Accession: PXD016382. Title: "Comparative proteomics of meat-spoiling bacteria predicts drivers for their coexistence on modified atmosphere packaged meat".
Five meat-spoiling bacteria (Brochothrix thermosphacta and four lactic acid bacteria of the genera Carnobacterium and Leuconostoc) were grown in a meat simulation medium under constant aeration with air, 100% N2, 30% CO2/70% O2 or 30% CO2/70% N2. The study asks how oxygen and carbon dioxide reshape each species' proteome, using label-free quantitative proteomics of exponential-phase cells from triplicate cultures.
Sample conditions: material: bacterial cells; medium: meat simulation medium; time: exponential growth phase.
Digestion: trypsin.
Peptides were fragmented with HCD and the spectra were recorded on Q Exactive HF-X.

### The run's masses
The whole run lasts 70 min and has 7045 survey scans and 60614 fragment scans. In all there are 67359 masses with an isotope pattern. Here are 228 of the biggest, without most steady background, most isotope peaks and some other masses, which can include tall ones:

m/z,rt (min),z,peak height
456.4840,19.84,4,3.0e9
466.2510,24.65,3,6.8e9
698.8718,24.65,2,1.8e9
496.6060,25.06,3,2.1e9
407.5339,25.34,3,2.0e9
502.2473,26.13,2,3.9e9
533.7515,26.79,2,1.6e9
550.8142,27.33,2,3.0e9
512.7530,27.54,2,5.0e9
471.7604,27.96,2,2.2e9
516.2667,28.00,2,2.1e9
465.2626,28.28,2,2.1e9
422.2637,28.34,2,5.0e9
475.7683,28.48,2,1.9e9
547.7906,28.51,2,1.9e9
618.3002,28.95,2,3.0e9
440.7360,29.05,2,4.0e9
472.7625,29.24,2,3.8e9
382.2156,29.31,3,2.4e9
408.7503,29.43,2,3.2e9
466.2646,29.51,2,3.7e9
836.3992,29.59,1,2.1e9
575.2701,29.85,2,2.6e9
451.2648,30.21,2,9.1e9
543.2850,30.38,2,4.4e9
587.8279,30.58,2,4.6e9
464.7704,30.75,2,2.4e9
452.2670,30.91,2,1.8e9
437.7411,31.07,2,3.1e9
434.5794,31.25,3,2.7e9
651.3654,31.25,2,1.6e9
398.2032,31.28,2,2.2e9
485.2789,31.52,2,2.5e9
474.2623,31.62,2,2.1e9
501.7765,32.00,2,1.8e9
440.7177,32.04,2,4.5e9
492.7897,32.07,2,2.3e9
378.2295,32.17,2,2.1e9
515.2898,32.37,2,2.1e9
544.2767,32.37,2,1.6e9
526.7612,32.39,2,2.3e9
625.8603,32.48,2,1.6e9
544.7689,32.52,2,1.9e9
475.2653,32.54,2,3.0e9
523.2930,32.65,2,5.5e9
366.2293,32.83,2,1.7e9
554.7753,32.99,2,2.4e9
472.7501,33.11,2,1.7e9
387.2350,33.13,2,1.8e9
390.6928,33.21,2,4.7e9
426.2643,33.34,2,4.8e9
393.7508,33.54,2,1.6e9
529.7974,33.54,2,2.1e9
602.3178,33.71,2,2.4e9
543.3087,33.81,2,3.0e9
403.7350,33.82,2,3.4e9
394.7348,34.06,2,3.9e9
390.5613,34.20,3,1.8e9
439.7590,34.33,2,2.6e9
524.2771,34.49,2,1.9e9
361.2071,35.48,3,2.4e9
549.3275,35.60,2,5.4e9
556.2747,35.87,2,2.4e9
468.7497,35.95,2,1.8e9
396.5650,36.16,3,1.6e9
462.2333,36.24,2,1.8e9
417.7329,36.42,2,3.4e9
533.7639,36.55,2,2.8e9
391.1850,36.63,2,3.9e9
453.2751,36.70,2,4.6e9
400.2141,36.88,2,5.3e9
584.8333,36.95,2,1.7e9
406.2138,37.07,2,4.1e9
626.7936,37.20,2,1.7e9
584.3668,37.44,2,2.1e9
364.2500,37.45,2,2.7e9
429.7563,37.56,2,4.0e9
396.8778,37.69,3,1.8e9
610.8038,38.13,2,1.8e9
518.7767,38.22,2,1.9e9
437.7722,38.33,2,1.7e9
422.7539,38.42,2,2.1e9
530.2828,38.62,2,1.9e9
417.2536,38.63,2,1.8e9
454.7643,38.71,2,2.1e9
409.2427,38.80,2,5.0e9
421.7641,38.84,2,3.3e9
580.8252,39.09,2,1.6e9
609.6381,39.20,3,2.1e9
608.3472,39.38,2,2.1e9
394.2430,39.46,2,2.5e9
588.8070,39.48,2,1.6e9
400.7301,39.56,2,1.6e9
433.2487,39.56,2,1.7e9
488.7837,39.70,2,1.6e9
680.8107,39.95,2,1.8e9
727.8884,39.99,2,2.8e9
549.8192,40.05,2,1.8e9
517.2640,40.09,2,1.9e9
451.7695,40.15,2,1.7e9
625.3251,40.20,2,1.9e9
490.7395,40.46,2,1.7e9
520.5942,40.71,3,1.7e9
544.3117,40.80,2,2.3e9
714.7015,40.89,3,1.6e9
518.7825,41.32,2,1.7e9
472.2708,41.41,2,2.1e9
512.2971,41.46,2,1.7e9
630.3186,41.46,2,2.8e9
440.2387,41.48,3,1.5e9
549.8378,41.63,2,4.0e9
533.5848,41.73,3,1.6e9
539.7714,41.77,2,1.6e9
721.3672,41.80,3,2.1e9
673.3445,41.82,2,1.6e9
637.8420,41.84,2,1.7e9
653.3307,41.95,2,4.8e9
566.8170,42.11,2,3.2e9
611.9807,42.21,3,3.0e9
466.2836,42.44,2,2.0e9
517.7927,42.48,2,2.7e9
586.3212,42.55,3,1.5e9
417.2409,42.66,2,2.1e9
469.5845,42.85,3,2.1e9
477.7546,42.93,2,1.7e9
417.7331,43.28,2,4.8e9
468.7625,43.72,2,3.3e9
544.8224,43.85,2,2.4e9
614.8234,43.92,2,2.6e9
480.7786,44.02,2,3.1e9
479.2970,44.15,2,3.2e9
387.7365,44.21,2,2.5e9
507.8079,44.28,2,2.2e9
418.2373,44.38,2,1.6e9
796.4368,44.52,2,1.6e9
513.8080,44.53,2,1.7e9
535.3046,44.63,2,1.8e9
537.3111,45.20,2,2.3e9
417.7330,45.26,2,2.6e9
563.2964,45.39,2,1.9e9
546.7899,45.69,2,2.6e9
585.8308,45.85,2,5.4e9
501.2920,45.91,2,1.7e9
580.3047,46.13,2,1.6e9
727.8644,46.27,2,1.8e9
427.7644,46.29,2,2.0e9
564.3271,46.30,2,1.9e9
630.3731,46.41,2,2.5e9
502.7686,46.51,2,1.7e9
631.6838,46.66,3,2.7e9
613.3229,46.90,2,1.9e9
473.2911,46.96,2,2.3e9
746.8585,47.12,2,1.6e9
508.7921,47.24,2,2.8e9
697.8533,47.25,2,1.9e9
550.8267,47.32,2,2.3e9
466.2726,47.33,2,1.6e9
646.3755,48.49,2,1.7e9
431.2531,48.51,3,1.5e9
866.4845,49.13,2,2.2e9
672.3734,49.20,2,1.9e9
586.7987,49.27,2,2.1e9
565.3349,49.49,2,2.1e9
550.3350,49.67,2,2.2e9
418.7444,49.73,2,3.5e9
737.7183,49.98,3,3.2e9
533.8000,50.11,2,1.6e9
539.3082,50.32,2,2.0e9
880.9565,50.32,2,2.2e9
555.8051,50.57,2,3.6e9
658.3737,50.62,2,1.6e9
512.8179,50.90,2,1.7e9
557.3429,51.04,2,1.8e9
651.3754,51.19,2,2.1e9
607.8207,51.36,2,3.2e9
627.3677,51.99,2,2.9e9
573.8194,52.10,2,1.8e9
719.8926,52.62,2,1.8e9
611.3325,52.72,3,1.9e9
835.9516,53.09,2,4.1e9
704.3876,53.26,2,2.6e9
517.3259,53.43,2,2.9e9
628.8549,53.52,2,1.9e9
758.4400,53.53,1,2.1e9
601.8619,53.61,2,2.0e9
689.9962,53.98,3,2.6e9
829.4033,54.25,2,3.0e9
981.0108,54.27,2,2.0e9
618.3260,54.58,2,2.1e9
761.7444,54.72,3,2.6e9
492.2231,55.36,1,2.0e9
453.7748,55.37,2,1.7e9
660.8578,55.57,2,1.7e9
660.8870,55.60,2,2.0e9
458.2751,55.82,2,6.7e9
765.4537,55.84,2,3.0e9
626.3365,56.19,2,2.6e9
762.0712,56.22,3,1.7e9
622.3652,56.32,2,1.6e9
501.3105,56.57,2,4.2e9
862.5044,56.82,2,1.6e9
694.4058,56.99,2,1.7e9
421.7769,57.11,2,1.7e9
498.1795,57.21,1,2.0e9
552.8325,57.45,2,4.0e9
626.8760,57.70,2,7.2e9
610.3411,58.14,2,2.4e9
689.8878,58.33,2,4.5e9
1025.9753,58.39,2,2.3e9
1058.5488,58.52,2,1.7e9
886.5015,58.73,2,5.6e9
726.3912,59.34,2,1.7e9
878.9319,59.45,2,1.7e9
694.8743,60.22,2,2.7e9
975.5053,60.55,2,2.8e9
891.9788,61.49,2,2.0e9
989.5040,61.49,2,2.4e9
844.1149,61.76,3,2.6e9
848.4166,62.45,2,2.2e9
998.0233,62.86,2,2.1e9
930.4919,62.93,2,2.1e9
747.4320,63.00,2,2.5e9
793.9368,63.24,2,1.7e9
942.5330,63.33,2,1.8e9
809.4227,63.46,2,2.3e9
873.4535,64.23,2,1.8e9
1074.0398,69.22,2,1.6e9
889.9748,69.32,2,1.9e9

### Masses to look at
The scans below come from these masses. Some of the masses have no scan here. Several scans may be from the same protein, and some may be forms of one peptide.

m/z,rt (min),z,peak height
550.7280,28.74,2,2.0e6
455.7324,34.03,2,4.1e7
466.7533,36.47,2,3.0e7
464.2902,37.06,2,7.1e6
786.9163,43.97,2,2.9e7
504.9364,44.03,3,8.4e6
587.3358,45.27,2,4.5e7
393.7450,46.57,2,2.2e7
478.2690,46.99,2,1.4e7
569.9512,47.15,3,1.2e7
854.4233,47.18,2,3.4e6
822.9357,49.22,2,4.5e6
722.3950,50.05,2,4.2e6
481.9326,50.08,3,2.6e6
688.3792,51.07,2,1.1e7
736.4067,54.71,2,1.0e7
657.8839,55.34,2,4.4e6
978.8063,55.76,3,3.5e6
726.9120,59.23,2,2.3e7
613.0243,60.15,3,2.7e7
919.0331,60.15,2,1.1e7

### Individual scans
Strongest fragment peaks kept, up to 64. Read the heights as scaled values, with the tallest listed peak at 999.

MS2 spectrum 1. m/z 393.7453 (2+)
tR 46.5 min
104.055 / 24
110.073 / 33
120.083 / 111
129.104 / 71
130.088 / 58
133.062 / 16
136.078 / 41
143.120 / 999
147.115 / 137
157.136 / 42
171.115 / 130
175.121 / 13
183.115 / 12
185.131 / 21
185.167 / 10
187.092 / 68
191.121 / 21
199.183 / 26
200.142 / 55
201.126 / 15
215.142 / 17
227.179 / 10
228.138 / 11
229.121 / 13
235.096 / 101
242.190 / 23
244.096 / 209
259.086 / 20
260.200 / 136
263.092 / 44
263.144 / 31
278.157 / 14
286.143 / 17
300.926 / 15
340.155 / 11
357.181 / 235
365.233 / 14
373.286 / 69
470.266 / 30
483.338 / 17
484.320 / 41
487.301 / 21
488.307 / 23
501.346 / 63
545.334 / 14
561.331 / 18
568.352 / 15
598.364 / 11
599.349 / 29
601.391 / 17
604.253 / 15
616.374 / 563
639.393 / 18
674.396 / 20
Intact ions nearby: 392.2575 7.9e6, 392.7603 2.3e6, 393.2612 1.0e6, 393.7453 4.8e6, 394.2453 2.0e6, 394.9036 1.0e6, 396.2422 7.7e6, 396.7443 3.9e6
Peaks accounted for:
147.12 y1 +K
260.20 y2 +L
373.29 y3 +L
501.35 y4 +Q
616.37 y5 +D
365.23 y6++ +I
171.12 b2 +GI
286.14 b3 +D
129.10 y1-H2O
130.09 y1-NH3
242.19 y2-H2O
483.34 y4-H2O
484.32 y4-NH3
598.36 y5-H2O
599.35 y5-NH3
143.12 a2
199.18 int. LL-CO
201.13 int. ID-CO
227.18 int. LL
229.12 int. ID
244.10 int. DQ
357.18 int. IDQ
470.27 int. IDQL
Leading candidate: GIDQLLK
Probability: 0.95

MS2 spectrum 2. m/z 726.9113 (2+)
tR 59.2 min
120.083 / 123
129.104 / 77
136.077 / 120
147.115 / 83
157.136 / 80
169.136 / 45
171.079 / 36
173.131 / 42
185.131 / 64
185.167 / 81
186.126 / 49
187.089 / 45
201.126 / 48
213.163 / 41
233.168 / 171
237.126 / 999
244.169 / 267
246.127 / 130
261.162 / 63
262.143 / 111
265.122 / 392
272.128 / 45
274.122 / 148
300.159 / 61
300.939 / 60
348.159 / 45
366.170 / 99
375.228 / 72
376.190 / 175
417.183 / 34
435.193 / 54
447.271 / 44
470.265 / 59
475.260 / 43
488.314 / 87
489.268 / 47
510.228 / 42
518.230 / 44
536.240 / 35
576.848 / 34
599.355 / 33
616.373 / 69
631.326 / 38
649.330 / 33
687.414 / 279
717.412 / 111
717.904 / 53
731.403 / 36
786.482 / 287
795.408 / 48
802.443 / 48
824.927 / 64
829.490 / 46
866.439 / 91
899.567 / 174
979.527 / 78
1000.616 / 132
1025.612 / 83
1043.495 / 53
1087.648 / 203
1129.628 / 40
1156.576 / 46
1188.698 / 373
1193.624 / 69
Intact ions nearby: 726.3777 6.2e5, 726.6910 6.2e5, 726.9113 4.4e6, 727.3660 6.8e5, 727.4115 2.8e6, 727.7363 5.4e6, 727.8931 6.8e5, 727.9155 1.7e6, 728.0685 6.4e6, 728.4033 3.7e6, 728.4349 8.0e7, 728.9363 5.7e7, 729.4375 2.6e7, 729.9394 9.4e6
Peaks accounted for:
147.12 y1 +K
262.14 y2 +D
375.23 y3 +L
488.31 y4 +L
616.37 y5 +Q
687.41 y6 +A
786.48 y7 +V
899.57 y8 +L
1000.62 y9 +T
1087.65 y10 +S
1188.70 y11 +T
265.12 b2 +TY
366.17 b3 +T
129.10 y1-H2O
348.16 b3-H2O
435.19 b4-H2O
536.24 b5-H2O
649.33 b6-H2O
237.13 a2
717.90 p-H2O++
185.17 int. LV-CO
213.16 int. LV
136.08 imm. Y
Leading candidate: TYTSTLVAQLLDK
Probability: 0.99
Likely also present: LADIGSDHAYLPVNLLLNDK/3 at m/z 727.74, with b2 185.13, b3 300.16, y3 376.19, b5 470.27, y7 829.49, y9 1025.61, b10 1043.50, b11 1156.58

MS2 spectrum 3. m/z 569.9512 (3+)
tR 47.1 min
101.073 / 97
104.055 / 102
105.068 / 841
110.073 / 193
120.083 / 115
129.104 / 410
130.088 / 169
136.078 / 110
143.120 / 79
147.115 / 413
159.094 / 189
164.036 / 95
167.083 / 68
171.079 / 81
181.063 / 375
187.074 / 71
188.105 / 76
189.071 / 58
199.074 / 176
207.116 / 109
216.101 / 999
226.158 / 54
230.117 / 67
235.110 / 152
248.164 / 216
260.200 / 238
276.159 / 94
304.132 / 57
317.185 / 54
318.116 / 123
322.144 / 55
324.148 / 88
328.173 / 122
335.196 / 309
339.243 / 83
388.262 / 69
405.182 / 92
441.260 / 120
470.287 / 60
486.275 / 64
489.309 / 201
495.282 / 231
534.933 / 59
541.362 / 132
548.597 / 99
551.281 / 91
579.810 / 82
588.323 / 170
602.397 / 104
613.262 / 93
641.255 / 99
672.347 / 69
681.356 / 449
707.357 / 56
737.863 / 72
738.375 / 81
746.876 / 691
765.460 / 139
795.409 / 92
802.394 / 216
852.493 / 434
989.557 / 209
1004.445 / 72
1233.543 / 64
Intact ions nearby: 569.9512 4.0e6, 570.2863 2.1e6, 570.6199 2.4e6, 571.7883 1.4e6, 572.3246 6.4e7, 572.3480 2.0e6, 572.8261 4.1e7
Peaks accounted for:
147.12 y1 +K
260.20 y2 +I
388.26 y3 +Q
489.31 y4 +T
602.40 y5 +I
765.46 y6 +Y
852.49 y7 +S
989.56 y8 +H
495.28 y8++
588.32 y9++ +W
681.36 y11++ +GE
746.88 y12++ +M
216.10 b2 +SQ
129.10 y1-H2O
130.09 y1-NH3
486.28 y8-H2O++
579.81 y9-NH3++
672.35 y11-H2O++
802.39 y13-NH3++
199.07 b2-NH3
188.11 a2
187.07 int. GE
189.07 int. MG
230.12 int. TQ
318.12 int. MGE
324.15 int. WH
101.07 imm. Q
104.06 imm. M
110.07 imm. H
136.08 imm. Y
159.09 imm. W
Leading candidate: SQMGEWHSYITQIK
Probability: 0.99

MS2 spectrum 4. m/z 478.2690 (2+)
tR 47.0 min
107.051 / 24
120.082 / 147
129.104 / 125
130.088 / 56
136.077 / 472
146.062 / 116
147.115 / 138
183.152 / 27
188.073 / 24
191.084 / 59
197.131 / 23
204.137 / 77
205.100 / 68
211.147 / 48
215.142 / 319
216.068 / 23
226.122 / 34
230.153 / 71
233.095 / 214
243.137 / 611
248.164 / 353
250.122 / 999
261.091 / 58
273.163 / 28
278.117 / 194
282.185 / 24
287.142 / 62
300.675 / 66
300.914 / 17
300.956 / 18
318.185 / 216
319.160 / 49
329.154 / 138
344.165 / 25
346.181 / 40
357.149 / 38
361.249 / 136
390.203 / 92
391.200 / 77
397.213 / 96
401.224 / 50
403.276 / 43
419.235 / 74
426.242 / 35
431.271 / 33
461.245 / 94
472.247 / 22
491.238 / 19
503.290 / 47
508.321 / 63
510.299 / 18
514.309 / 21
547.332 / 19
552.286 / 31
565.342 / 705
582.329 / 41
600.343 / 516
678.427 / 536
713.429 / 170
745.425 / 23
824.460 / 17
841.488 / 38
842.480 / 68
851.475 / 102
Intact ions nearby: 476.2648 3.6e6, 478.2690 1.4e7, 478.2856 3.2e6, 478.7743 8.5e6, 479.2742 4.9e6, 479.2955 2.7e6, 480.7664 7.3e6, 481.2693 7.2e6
Peaks accounted for:
147.12 y1 +K
248.16 y2 +T
361.25 y3 +I
508.32 y4 +F
565.34 y5 +G
678.43 y6 +I
841.49 y7 +Y
278.12 b2 +NY
391.20 b3 +I
129.10 y1-H2O
130.09 y1-NH3
230.15 y2-H2O
547.33 y5-H2O
824.46 y7-NH3
261.09 b2-NH3
250.12 a2
197.13 int. IT-H2O
205.10 int. GF
215.14 int. IT
318.19 int. IGF
419.24 int. GFIT
431.27 int. IGFI
120.08 imm. F
136.08 imm. Y
Leading candidate: NYIGFITK
Probability: 0.90

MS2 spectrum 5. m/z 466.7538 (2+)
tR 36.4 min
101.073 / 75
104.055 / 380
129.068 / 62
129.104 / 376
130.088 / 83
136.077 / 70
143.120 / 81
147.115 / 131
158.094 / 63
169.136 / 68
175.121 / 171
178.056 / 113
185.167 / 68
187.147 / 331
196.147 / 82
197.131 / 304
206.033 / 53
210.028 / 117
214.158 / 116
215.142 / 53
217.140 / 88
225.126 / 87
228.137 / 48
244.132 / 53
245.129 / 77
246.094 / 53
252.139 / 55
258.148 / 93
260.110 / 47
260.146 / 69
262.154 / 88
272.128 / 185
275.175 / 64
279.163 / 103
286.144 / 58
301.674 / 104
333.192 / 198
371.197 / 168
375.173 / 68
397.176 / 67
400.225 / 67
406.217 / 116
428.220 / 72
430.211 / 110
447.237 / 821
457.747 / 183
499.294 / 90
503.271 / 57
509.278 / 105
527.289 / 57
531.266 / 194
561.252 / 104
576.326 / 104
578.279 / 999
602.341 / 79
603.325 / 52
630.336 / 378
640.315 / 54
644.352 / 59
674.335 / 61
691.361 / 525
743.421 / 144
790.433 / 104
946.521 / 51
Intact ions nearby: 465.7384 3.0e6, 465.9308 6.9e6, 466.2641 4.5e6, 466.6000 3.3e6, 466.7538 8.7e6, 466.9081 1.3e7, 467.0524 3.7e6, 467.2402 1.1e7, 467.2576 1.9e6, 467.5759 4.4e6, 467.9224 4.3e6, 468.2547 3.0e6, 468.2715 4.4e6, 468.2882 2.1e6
Peaks accounted for:
147.12 y1 +K
275.18 y2 +Q
406.22 y3 +M
576.33 y5 +GL
527.29 b5
129.10 y1-H2O
130.09 y1-NH3
258.15 y2-NH3
225.13 b2-NH3
397.18 b4-NH3
509.28 b5-H2O
640.32 b6-H2O
101.07 a1
214.16 a2
499.29 a5
457.75 p-H2O++
104.06 imm. M
Leading candidate: QIDGLMQK
Probability: 0.80

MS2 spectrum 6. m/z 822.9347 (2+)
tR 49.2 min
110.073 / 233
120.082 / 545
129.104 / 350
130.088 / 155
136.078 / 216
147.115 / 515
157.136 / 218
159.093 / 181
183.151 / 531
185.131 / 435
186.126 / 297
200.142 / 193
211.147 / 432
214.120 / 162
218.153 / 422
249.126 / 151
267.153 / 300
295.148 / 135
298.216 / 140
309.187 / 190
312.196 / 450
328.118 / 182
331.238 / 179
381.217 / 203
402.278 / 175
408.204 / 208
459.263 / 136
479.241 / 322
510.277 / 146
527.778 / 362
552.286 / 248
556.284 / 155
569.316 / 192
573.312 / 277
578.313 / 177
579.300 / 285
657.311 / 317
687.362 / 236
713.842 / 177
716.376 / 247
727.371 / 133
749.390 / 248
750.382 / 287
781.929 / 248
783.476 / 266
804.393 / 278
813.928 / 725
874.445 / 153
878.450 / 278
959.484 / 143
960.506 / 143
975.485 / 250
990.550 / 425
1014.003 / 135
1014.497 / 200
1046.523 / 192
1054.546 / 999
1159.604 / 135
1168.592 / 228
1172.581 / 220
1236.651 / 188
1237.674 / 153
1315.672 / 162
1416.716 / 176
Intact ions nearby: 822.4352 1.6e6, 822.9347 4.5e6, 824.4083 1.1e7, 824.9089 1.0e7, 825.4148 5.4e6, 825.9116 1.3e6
Peaks accounted for:
147.12 y1 +K
218.15 y2 +A
381.22 y3 +Y
1236.65 y11
687.36 y12++ +H
408.20 b4
479.24 b5 +A
578.31 b6 +V
749.39 b14++
129.10 y1-H2O
130.09 y1-NH3
200.14 y2-H2O
813.93 p-NH3++
110.07 imm. H
136.08 imm. Y
Leading candidate: GNVHAVEQSILDYAK picked at isotope +1
Probability: 0.99

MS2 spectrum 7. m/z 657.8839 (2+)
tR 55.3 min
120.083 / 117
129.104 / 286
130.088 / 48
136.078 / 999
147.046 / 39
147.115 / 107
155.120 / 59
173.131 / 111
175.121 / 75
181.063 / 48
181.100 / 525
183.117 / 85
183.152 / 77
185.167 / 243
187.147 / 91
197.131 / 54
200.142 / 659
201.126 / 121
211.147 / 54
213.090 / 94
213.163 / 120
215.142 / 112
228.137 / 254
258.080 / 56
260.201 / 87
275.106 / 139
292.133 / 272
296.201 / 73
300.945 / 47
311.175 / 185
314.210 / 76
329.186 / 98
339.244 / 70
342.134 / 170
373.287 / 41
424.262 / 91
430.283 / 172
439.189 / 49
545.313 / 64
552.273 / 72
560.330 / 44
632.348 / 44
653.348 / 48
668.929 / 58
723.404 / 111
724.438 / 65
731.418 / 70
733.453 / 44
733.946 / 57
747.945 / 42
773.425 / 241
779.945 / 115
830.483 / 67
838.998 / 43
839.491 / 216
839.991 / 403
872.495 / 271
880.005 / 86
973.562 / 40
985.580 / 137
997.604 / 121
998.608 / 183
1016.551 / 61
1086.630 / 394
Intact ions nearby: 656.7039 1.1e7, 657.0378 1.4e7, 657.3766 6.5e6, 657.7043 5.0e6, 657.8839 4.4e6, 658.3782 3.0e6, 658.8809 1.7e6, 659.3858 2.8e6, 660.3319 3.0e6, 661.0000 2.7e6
Peaks accounted for:
175.12 y1 +R
430.28 y4 +GVV
545.31 y5 +D
773.43 y7 +DI
872.50 y8 +V
985.58 y9 +L
1086.63 y10 +T
228.14 b2 +NI
329.19 b3 +T
311.18 b3-H2O
424.26 b4-H2O
200.14 a2
296.20 int. TLV-H2O
314.21 int. TLV
Leading candidate: NITLVDIDGVVR picked at isotope +1
Probability: 0.99

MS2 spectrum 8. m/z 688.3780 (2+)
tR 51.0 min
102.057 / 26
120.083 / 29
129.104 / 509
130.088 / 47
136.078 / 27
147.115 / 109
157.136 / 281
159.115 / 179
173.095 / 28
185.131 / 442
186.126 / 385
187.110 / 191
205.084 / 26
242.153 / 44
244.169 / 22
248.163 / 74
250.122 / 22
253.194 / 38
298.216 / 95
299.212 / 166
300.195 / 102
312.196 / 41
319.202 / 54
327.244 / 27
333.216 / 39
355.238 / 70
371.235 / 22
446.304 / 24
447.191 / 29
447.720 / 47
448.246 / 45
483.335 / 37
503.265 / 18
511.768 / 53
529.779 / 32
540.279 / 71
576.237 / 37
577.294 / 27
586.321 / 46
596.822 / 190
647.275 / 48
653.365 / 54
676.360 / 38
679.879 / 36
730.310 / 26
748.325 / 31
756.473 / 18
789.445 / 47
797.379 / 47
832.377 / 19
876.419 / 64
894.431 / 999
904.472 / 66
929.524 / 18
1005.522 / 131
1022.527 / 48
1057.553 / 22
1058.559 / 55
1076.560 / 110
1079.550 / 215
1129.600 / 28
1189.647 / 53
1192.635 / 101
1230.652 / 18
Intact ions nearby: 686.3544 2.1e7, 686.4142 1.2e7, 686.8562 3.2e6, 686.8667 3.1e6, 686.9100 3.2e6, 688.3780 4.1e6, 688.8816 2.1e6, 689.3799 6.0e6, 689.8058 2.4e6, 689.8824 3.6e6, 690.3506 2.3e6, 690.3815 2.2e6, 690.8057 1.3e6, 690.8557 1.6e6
Peaks accounted for:
147.12 y1 +K
333.22 y3 +SV
446.30 y4 +I
676.36 y6 +DD
789.45 y7 +I
904.47 y8 +D
1005.52 y9 +T
503.27 y9++
1076.56 y10 +A
1189.65 y11 +L
187.11 b2 +SV
300.20 b3 +L
371.24 b4 +A
129.10 y1-H2O
130.09 y1-NH3
1058.56 y10-H2O
529.78 y10-H2O++
586.32 y11-H2O++
159.12 a2
Leading candidate: SVLATDIDDISVK
Probability: 0.99

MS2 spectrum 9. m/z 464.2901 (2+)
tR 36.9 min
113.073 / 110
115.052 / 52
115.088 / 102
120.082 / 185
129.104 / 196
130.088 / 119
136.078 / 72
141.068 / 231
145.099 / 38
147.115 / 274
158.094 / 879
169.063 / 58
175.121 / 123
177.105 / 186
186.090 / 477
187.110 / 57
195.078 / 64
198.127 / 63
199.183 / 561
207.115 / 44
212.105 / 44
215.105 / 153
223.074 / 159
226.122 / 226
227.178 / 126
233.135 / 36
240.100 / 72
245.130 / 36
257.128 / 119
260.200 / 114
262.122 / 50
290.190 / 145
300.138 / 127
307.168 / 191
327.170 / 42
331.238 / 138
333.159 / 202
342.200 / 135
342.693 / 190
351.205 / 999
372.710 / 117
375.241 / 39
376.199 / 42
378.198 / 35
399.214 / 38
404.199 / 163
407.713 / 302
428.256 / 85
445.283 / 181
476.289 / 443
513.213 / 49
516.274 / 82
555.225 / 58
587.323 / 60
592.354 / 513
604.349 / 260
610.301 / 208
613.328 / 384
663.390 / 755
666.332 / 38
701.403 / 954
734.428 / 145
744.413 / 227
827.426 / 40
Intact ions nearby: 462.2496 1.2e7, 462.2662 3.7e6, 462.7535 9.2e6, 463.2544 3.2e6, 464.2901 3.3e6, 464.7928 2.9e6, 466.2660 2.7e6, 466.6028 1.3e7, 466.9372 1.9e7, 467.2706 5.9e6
Peaks accounted for:
175.12 y1 +R
375.24 y3 +IS
476.29 y4 +T
604.35 y5 +Q
701.40 y6 +P
351.21 y6++
227.18 b2 +LI
158.09 y1-NH3
245.13 y2-NH3
587.32 y5-NH3
342.20 y6-H2O++
342.69 y6-NH3++
199.18 a2
327.17 int. PQT
Leading candidate: LIPQTISR
Probability: 0.99

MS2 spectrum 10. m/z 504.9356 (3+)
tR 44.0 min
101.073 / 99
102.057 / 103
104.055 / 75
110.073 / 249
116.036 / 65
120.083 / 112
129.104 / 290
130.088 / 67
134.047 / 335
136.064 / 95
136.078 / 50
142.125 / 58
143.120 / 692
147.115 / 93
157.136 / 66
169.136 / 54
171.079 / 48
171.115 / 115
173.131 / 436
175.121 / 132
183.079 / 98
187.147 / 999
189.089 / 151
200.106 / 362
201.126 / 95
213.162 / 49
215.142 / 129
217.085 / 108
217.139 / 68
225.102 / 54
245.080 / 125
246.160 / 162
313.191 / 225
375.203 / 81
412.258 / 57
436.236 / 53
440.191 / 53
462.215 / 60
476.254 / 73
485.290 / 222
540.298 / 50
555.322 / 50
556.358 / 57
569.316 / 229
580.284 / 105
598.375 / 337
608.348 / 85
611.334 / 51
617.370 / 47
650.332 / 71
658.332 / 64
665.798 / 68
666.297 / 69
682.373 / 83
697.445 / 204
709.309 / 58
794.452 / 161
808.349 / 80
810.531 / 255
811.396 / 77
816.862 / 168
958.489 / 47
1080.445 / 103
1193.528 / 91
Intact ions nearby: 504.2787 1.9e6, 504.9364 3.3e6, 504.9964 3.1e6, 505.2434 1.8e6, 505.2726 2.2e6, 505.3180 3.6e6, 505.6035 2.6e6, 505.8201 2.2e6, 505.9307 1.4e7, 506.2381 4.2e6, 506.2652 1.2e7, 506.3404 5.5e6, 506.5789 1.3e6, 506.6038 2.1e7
Peaks accounted for:
134.05 y1 +D
569.32 b10++
116.04 y1-H2O
245.08 y2-H2O
104.06 imm. M
110.07 imm. H
Leading candidate: KLVSQLMAHEIED
Probability: 0.60

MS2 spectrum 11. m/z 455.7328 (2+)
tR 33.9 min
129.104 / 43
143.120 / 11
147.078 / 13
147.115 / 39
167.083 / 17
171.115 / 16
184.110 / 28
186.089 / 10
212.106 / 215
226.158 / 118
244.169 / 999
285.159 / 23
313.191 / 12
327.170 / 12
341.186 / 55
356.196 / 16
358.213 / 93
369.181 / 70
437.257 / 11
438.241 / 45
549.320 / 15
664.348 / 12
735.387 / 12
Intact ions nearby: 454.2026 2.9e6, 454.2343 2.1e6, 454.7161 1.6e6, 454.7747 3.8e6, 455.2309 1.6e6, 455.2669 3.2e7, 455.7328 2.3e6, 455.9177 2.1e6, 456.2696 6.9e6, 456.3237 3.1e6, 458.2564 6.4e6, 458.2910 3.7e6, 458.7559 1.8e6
Peaks accounted for: no assignments
Leading candidate: not identified

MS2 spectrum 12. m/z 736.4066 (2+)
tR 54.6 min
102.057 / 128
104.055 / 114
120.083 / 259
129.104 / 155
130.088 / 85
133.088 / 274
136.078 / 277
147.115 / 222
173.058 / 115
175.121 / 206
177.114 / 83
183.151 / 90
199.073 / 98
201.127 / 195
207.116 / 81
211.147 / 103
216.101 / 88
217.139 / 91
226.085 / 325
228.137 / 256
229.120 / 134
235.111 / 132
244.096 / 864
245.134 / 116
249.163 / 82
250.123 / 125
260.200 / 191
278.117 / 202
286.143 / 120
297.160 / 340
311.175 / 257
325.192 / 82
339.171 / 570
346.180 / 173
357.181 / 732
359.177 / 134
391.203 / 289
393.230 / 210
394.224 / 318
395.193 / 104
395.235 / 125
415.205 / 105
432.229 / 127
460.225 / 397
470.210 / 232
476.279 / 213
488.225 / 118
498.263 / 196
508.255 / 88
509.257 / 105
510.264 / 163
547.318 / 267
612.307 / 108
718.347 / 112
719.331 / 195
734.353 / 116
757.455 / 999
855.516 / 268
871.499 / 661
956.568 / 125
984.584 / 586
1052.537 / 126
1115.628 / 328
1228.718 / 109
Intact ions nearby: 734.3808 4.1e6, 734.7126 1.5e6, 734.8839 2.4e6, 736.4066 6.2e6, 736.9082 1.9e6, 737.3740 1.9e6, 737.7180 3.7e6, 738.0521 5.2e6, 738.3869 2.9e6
Peaks accounted for:
147.12 y1 +K
260.20 y2 +I
476.28 y4 +TD
547.32 y5 +A
757.46 y7 +PI
871.50 y8 +N
984.58 y9 +L
1115.63 y10 +M
1228.72 y11 +L
244.10 b2 +EN
357.18 b3 +L
488.23 b4 +M
129.10 y1-H2O
130.09 y1-NH3
226.09 b2-H2O
339.17 b3-H2O
470.21 b4-H2O
102.06 a1
216.10 a2
460.23 a4
183.15 int. PI-CO
201.13 int. DI-CO
211.15 int. PI
217.14 int. LM-CO
228.14 int. NL
229.12 int. DI
245.13 int. LM
325.19 int. LNP
359.18 int. NLM
498.26 int. PIATD
104.06 imm. M
Leading candidate: ENLMLNPIATDIK
Probability: 0.99

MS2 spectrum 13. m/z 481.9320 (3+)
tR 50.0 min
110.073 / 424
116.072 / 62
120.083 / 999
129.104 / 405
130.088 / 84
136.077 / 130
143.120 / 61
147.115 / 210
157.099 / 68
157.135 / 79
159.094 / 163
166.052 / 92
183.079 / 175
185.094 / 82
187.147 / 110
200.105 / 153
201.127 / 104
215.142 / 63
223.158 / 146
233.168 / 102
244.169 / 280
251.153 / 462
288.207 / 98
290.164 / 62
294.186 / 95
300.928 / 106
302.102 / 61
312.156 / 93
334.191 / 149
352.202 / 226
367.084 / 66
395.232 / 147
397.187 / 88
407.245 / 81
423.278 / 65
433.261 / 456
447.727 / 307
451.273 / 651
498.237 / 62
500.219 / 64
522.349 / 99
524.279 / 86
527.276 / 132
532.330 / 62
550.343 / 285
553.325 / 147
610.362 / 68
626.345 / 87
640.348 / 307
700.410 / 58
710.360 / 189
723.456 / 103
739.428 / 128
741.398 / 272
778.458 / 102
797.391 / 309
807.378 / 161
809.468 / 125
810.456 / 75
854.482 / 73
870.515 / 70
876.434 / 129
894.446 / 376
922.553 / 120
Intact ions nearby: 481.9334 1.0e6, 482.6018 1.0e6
Peaks accounted for:
147.12 y1 +K
294.19 y2 +F
395.23 y3 +T
524.28 y4 +E
710.36 y5 +W
797.39 y6 +S
894.45 y7 +P
447.73 y7++
251.15 b2 +HL
352.20 b3 +T
451.27 b4 +V
550.34 b5 +V
129.10 y1-H2O
130.09 y1-NH3
876.43 y7-H2O
334.19 b3-H2O
433.26 b4-H2O
532.33 b5-H2O
223.16 a2
423.28 a4
522.35 a5
157.10 int. PS-CO
185.09 int. PS
187.15 int. LT-CO
201.13 int. TV
215.14 int. LT
500.22 int. PSWE
110.07 imm. H
120.08 imm. F
159.09 imm. W
Leading candidate: HLTVVPSWETFK
Probability: 0.99

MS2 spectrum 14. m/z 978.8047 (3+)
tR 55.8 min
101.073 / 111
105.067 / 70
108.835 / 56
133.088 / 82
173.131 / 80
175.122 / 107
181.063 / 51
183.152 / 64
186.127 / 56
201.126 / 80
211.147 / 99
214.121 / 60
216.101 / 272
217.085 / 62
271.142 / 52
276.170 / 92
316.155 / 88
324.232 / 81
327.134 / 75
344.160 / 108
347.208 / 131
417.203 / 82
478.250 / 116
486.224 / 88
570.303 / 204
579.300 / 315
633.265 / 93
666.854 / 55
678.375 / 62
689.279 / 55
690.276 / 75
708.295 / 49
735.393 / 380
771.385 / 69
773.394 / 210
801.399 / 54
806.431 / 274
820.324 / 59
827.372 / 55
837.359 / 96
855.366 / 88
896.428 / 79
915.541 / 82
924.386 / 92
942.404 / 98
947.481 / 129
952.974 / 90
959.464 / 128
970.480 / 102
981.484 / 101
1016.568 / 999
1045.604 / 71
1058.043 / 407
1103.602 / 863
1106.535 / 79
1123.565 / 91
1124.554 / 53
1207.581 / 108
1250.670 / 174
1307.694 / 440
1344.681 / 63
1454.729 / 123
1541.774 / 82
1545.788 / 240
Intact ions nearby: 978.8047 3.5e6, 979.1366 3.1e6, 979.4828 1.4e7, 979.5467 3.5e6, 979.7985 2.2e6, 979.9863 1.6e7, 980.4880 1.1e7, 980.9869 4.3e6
Peaks accounted for:
175.12 y1 +R
276.17 y2 +T
801.40 y7
959.46 y9 +GT
1106.54 y10 +F
1207.58 y11 +T
1545.79 y14 +PQL
773.39 y14++
896.43 y16++ +MD
952.97 y17++ +I
1058.04 y19++ +PI
1123.57 y20++ +M
216.10 b2 +SQ
344.16 b3 +Q
689.28 b6 +SEE
820.32 b7 +M
327.13 b3-NH3
324.23 int. PII
570.30 int. PIIMD
101.07 imm. Q
Leading candidate: SQQSEEMPIIMDPQLTFGTGTHETTR
Probability: 0.99
Likely also present: SLDTSM[+15.9949]GFSPLAGVTMATR/2 at m/z 979.48, with b2 201.13, b3 316.16, y3 347.21, b4 417.20, y4 478.25, y5 579.30, b7 708.30, y7 735.39, y8 806.43, b8 855.37, b9 942.40, y10 1016.57, y11 1103.60, y12 1250.67, y13 1307.69, y14 1454.73

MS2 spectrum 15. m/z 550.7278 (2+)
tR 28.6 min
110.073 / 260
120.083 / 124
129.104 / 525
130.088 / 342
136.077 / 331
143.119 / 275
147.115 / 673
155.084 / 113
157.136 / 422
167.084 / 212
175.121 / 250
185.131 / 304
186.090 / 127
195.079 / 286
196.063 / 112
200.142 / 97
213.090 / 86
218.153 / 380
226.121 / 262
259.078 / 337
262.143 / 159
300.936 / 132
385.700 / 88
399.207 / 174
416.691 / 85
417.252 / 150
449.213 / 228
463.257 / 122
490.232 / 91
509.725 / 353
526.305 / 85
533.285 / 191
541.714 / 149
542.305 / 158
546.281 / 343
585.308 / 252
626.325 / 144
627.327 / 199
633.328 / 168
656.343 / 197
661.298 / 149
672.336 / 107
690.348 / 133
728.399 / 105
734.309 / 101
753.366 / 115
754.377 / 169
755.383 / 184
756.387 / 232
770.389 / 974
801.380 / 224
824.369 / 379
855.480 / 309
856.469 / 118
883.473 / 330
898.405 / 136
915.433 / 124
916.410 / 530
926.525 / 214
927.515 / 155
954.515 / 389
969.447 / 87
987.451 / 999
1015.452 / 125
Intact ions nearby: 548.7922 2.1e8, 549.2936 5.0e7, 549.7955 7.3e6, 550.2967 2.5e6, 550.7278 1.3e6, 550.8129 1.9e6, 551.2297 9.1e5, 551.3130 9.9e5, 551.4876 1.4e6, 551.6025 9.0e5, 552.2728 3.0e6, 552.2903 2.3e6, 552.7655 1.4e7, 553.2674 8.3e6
Peaks accounted for: no assignments
Leading candidate: unassigned

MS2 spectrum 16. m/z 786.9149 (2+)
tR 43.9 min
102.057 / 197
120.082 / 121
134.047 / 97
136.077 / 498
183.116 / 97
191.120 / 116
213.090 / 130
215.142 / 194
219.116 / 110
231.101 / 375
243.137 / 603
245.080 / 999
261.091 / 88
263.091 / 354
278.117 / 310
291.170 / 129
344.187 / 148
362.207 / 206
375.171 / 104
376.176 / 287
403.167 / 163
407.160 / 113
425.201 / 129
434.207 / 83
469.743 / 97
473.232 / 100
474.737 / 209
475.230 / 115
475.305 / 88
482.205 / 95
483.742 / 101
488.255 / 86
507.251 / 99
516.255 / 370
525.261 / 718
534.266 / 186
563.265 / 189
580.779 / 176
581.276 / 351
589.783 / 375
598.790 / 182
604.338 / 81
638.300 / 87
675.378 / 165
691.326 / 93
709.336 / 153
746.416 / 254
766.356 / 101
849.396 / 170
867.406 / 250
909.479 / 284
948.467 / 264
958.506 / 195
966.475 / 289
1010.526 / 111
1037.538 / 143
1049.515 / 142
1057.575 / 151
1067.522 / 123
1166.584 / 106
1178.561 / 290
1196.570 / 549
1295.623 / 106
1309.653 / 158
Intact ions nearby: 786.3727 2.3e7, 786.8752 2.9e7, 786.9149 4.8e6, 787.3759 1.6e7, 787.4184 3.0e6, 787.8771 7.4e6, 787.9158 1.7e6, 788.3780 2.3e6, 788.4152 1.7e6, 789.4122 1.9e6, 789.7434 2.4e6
Peaks accounted for:
958.51 y9
1057.58 y10 +V
403.17 b4
516.26 b5 +I
909.48 b9-H2O
136.08 imm. Y
Leading candidate: [-17.0265]-QGAYIVGVRPGDETK
Probability: 0.60

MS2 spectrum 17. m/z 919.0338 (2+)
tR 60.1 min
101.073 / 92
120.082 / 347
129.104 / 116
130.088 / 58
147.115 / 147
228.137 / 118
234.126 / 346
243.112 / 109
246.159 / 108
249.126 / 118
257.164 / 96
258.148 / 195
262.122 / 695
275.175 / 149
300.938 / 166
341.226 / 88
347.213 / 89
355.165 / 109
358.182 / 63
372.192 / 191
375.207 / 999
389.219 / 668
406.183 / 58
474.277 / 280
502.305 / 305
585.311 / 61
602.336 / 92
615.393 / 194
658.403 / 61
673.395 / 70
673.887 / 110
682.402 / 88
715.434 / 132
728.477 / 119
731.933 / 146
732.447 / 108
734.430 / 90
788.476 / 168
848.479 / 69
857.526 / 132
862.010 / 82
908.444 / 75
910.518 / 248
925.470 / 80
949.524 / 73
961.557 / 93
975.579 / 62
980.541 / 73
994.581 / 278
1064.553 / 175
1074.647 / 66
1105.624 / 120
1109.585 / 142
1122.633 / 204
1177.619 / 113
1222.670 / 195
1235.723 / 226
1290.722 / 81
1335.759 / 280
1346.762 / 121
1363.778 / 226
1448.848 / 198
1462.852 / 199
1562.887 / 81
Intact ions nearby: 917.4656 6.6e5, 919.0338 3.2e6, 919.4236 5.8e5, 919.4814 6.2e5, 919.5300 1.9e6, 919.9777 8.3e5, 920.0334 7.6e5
Peaks accounted for:
147.12 y1 +K
275.18 y2 +Q
389.22 y3 +N
502.31 y4 +I
615.39 y5 +L
728.48 y6 +L
857.53 y7 +E
994.58 y8 +H
1122.63 y9 +Q
1235.72 y10 +L
1363.78 y11 +Q
682.40 y11++
1462.85 y12 +V
731.93 y12++
788.48 y13++ +L
862.01 y14++ +F
262.12 b2 +NF
375.21 b3 +L
474.28 b4 +V
602.34 b5 +Q
980.54 b8 +LQH
1109.59 b9 +E
1222.67 b10 +L
1335.76 b11 +L
1448.85 b12 +I
1562.89 b13 +N
129.10 y1-H2O
130.09 y1-NH3
257.16 y2-H2O
258.15 y2-NH3
372.19 y3-NH3
1105.62 y9-NH3
1346.76 y11-NH3
673.40 y11-H2O++
673.89 y11-NH3++
358.18 b3-NH3
585.31 b5-NH3
234.13 a2
347.21 a3
910.52 p-NH3++
228.14 int. VQ
243.11 int. NQ
341.23 int. LVQ
101.07 imm. Q
120.08 imm. F
Leading candidate: NFLVQLQHELLINQK
Probability: 0.99

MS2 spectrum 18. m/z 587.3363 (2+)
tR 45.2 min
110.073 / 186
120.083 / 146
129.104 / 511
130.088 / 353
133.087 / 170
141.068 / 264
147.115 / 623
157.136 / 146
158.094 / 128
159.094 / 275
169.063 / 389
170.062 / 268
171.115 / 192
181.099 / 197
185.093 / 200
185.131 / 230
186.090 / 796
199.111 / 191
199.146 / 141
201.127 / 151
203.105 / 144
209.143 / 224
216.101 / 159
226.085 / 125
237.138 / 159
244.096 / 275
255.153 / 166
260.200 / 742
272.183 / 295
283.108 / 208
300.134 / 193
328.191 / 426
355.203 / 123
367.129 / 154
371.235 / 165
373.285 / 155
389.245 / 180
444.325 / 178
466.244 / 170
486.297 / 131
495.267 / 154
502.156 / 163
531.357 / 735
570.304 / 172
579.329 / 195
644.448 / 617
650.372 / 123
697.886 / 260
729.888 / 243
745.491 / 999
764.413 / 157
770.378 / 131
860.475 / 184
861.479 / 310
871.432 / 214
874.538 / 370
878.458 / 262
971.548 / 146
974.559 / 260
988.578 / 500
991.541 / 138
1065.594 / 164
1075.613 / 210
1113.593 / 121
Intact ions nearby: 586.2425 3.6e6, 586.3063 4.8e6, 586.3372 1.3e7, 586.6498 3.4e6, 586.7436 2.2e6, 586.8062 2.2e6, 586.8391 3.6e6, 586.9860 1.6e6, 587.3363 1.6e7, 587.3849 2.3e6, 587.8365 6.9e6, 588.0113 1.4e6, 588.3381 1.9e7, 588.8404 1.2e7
Peaks accounted for:
147.12 y1 +K
260.20 y2 +I
373.29 y3 +I
444.33 y4 +A
531.36 y5 +S
644.45 y6 +I
745.49 y7 +T
874.54 y8 +E
988.58 y9 +N
186.09 b2 +AN
300.13 b3 +N
129.10 y1-H2O
130.09 y1-NH3
971.55 y9-NH3
169.06 b2-NH3
283.11 b3-NH3
158.09 a2
Leading candidate: ANNETISAIIK
Probability: 0.99

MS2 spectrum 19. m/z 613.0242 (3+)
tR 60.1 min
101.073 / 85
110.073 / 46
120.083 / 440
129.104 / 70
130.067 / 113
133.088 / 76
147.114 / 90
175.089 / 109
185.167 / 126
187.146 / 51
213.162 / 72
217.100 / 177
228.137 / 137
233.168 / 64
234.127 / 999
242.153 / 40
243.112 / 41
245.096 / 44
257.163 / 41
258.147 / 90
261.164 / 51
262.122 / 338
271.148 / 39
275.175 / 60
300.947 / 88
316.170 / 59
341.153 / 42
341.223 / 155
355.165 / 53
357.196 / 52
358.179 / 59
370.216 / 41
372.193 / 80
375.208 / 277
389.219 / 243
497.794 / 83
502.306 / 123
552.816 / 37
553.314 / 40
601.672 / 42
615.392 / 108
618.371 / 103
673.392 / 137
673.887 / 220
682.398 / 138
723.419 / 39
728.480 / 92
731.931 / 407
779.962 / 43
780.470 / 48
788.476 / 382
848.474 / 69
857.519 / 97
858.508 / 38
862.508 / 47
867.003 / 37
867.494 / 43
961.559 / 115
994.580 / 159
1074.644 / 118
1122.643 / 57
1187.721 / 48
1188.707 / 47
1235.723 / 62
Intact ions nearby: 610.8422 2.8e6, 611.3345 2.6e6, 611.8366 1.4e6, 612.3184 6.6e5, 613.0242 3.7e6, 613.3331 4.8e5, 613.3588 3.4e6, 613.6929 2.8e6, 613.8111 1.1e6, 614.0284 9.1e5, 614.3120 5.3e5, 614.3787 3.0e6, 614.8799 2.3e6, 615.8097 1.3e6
The same neutral mass as scan 17, at another charge and at about the same time. Shared peaks include that scan's y6, y7, y8, y9, y10, y11++, y12++ and y13++.
Peaks accounted for:
147.11 y1 +K
275.18 y2 +Q
389.22 y3 +N
502.31 y4 +I
615.39 y5 +L
728.48 y6 +L
857.52 y7 +E
994.58 y8 +H
497.79 y8++
1122.64 y9 +Q
1235.72 y10 +L
618.37 y10++
682.40 y11++ +Q
731.93 y12++ +V
788.48 y13++ +L
262.12 b2 +NF
375.21 b3 +L
129.10 y1-H2O
257.16 y2-H2O
258.15 y2-NH3
372.19 y3-NH3
552.82 y9-H2O++
553.31 y9-NH3++
673.39 y11-H2O++
673.89 y11-NH3++
723.42 y12-NH3++
779.96 y13-NH3++
245.10 b2-NH3
357.20 b3-H2O
358.18 b3-NH3
234.13 a2
185.17 int. LV-CO
213.16 int. LV
228.14 int. VQ
233.17 int. FL-CO
242.15 int. QL
243.11 int. NQ
261.16 int. FL
341.22 int. LVQ
370.22 int. QLQ
101.07 imm. Q
110.07 imm. H
120.08 imm. F
780.47 y13-NH3++ 13C
Leading candidate: NFLVQLQHELLINQK
Probability: 0.99

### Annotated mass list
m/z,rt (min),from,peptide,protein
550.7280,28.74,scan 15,unknown,-
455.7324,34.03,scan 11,unknown,-
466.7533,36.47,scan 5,QIDGLMQK (uncertain),"secY, if the peptide is right"
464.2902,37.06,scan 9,LIPQTISR,prmA
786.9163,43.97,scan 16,[-17.0265]-QGAYIVGVRPGDETK (uncertain),"secY, if the peptide is right"
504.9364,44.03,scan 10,KLVSQLMAHEIED (uncertain),"UPF0122 protein C122C_0509 (A0A9Q3SWZ3), if the peptide is right"
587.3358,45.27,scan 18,ANNETISAIIK,Dithiol-disulfide isomerase (A0ABP2B2V9)
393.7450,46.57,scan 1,GIDQLLK,UPF0122 protein C122C_0509 (A0A9Q3SWZ3)
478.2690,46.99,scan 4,NYIGFITK,secY
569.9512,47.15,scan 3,SQMGEWHSYITQIK,prmA
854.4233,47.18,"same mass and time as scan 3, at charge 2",SQMGEWHSYITQIK,prmA
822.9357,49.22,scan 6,GNVHAVEQSILDYAK picked at isotope +1,NADP-dependent malic enzyme (A0A9Q3XUA9)
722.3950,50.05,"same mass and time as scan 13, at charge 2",HLTVVPSWETFK,prmA
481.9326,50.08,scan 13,HLTVVPSWETFK,prmA
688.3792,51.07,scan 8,SVLATDIDDISVK,prmA
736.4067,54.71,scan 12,ENLMLNPIATDIK,prmA
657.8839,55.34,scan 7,NITLVDIDGVVR picked at isotope +1,NADP-dependent malic enzyme (A0A9Q3XUA9)
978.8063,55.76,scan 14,SQQSEEMPIIMDPQLTFGTGTHETTR,prmA
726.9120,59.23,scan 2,TYTSTLVAQLLDK,Dithiol-disulfide isomerase (A0ABP2B2V9)
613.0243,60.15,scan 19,NFLVQLQHELLINQK,Dithiol-disulfide isomerase (A0ABP2B2V9)
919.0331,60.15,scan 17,NFLVQLQHELLINQK,Dithiol-disulfide isomerase (A0ABP2B2V9)

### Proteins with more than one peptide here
- Scans 2, 17, 18 and 19: 3 peptides of Dithiol-disulfide isomerase (C122C_0387, A0ABP2B2V9). These scans cover residues 89-116 and 129-139 of its 202 residues.
- Scans 3, 8, 9, 12, 13 and 14: 6 peptides of Ribosomal protein L11 methyltransferase (prmA, A0A9Q3SYN9). These scans cover residues 102-139, 176-188, 192-204, 234-241 and 276-289 of its 291 residues.
- Scans 6 and 7: 2 peptides of NADP-dependent malic enzyme (KIJ12_05630, A0A9Q3XUA9). These scans cover residues 210-221 and 366-380 of its 385 residues.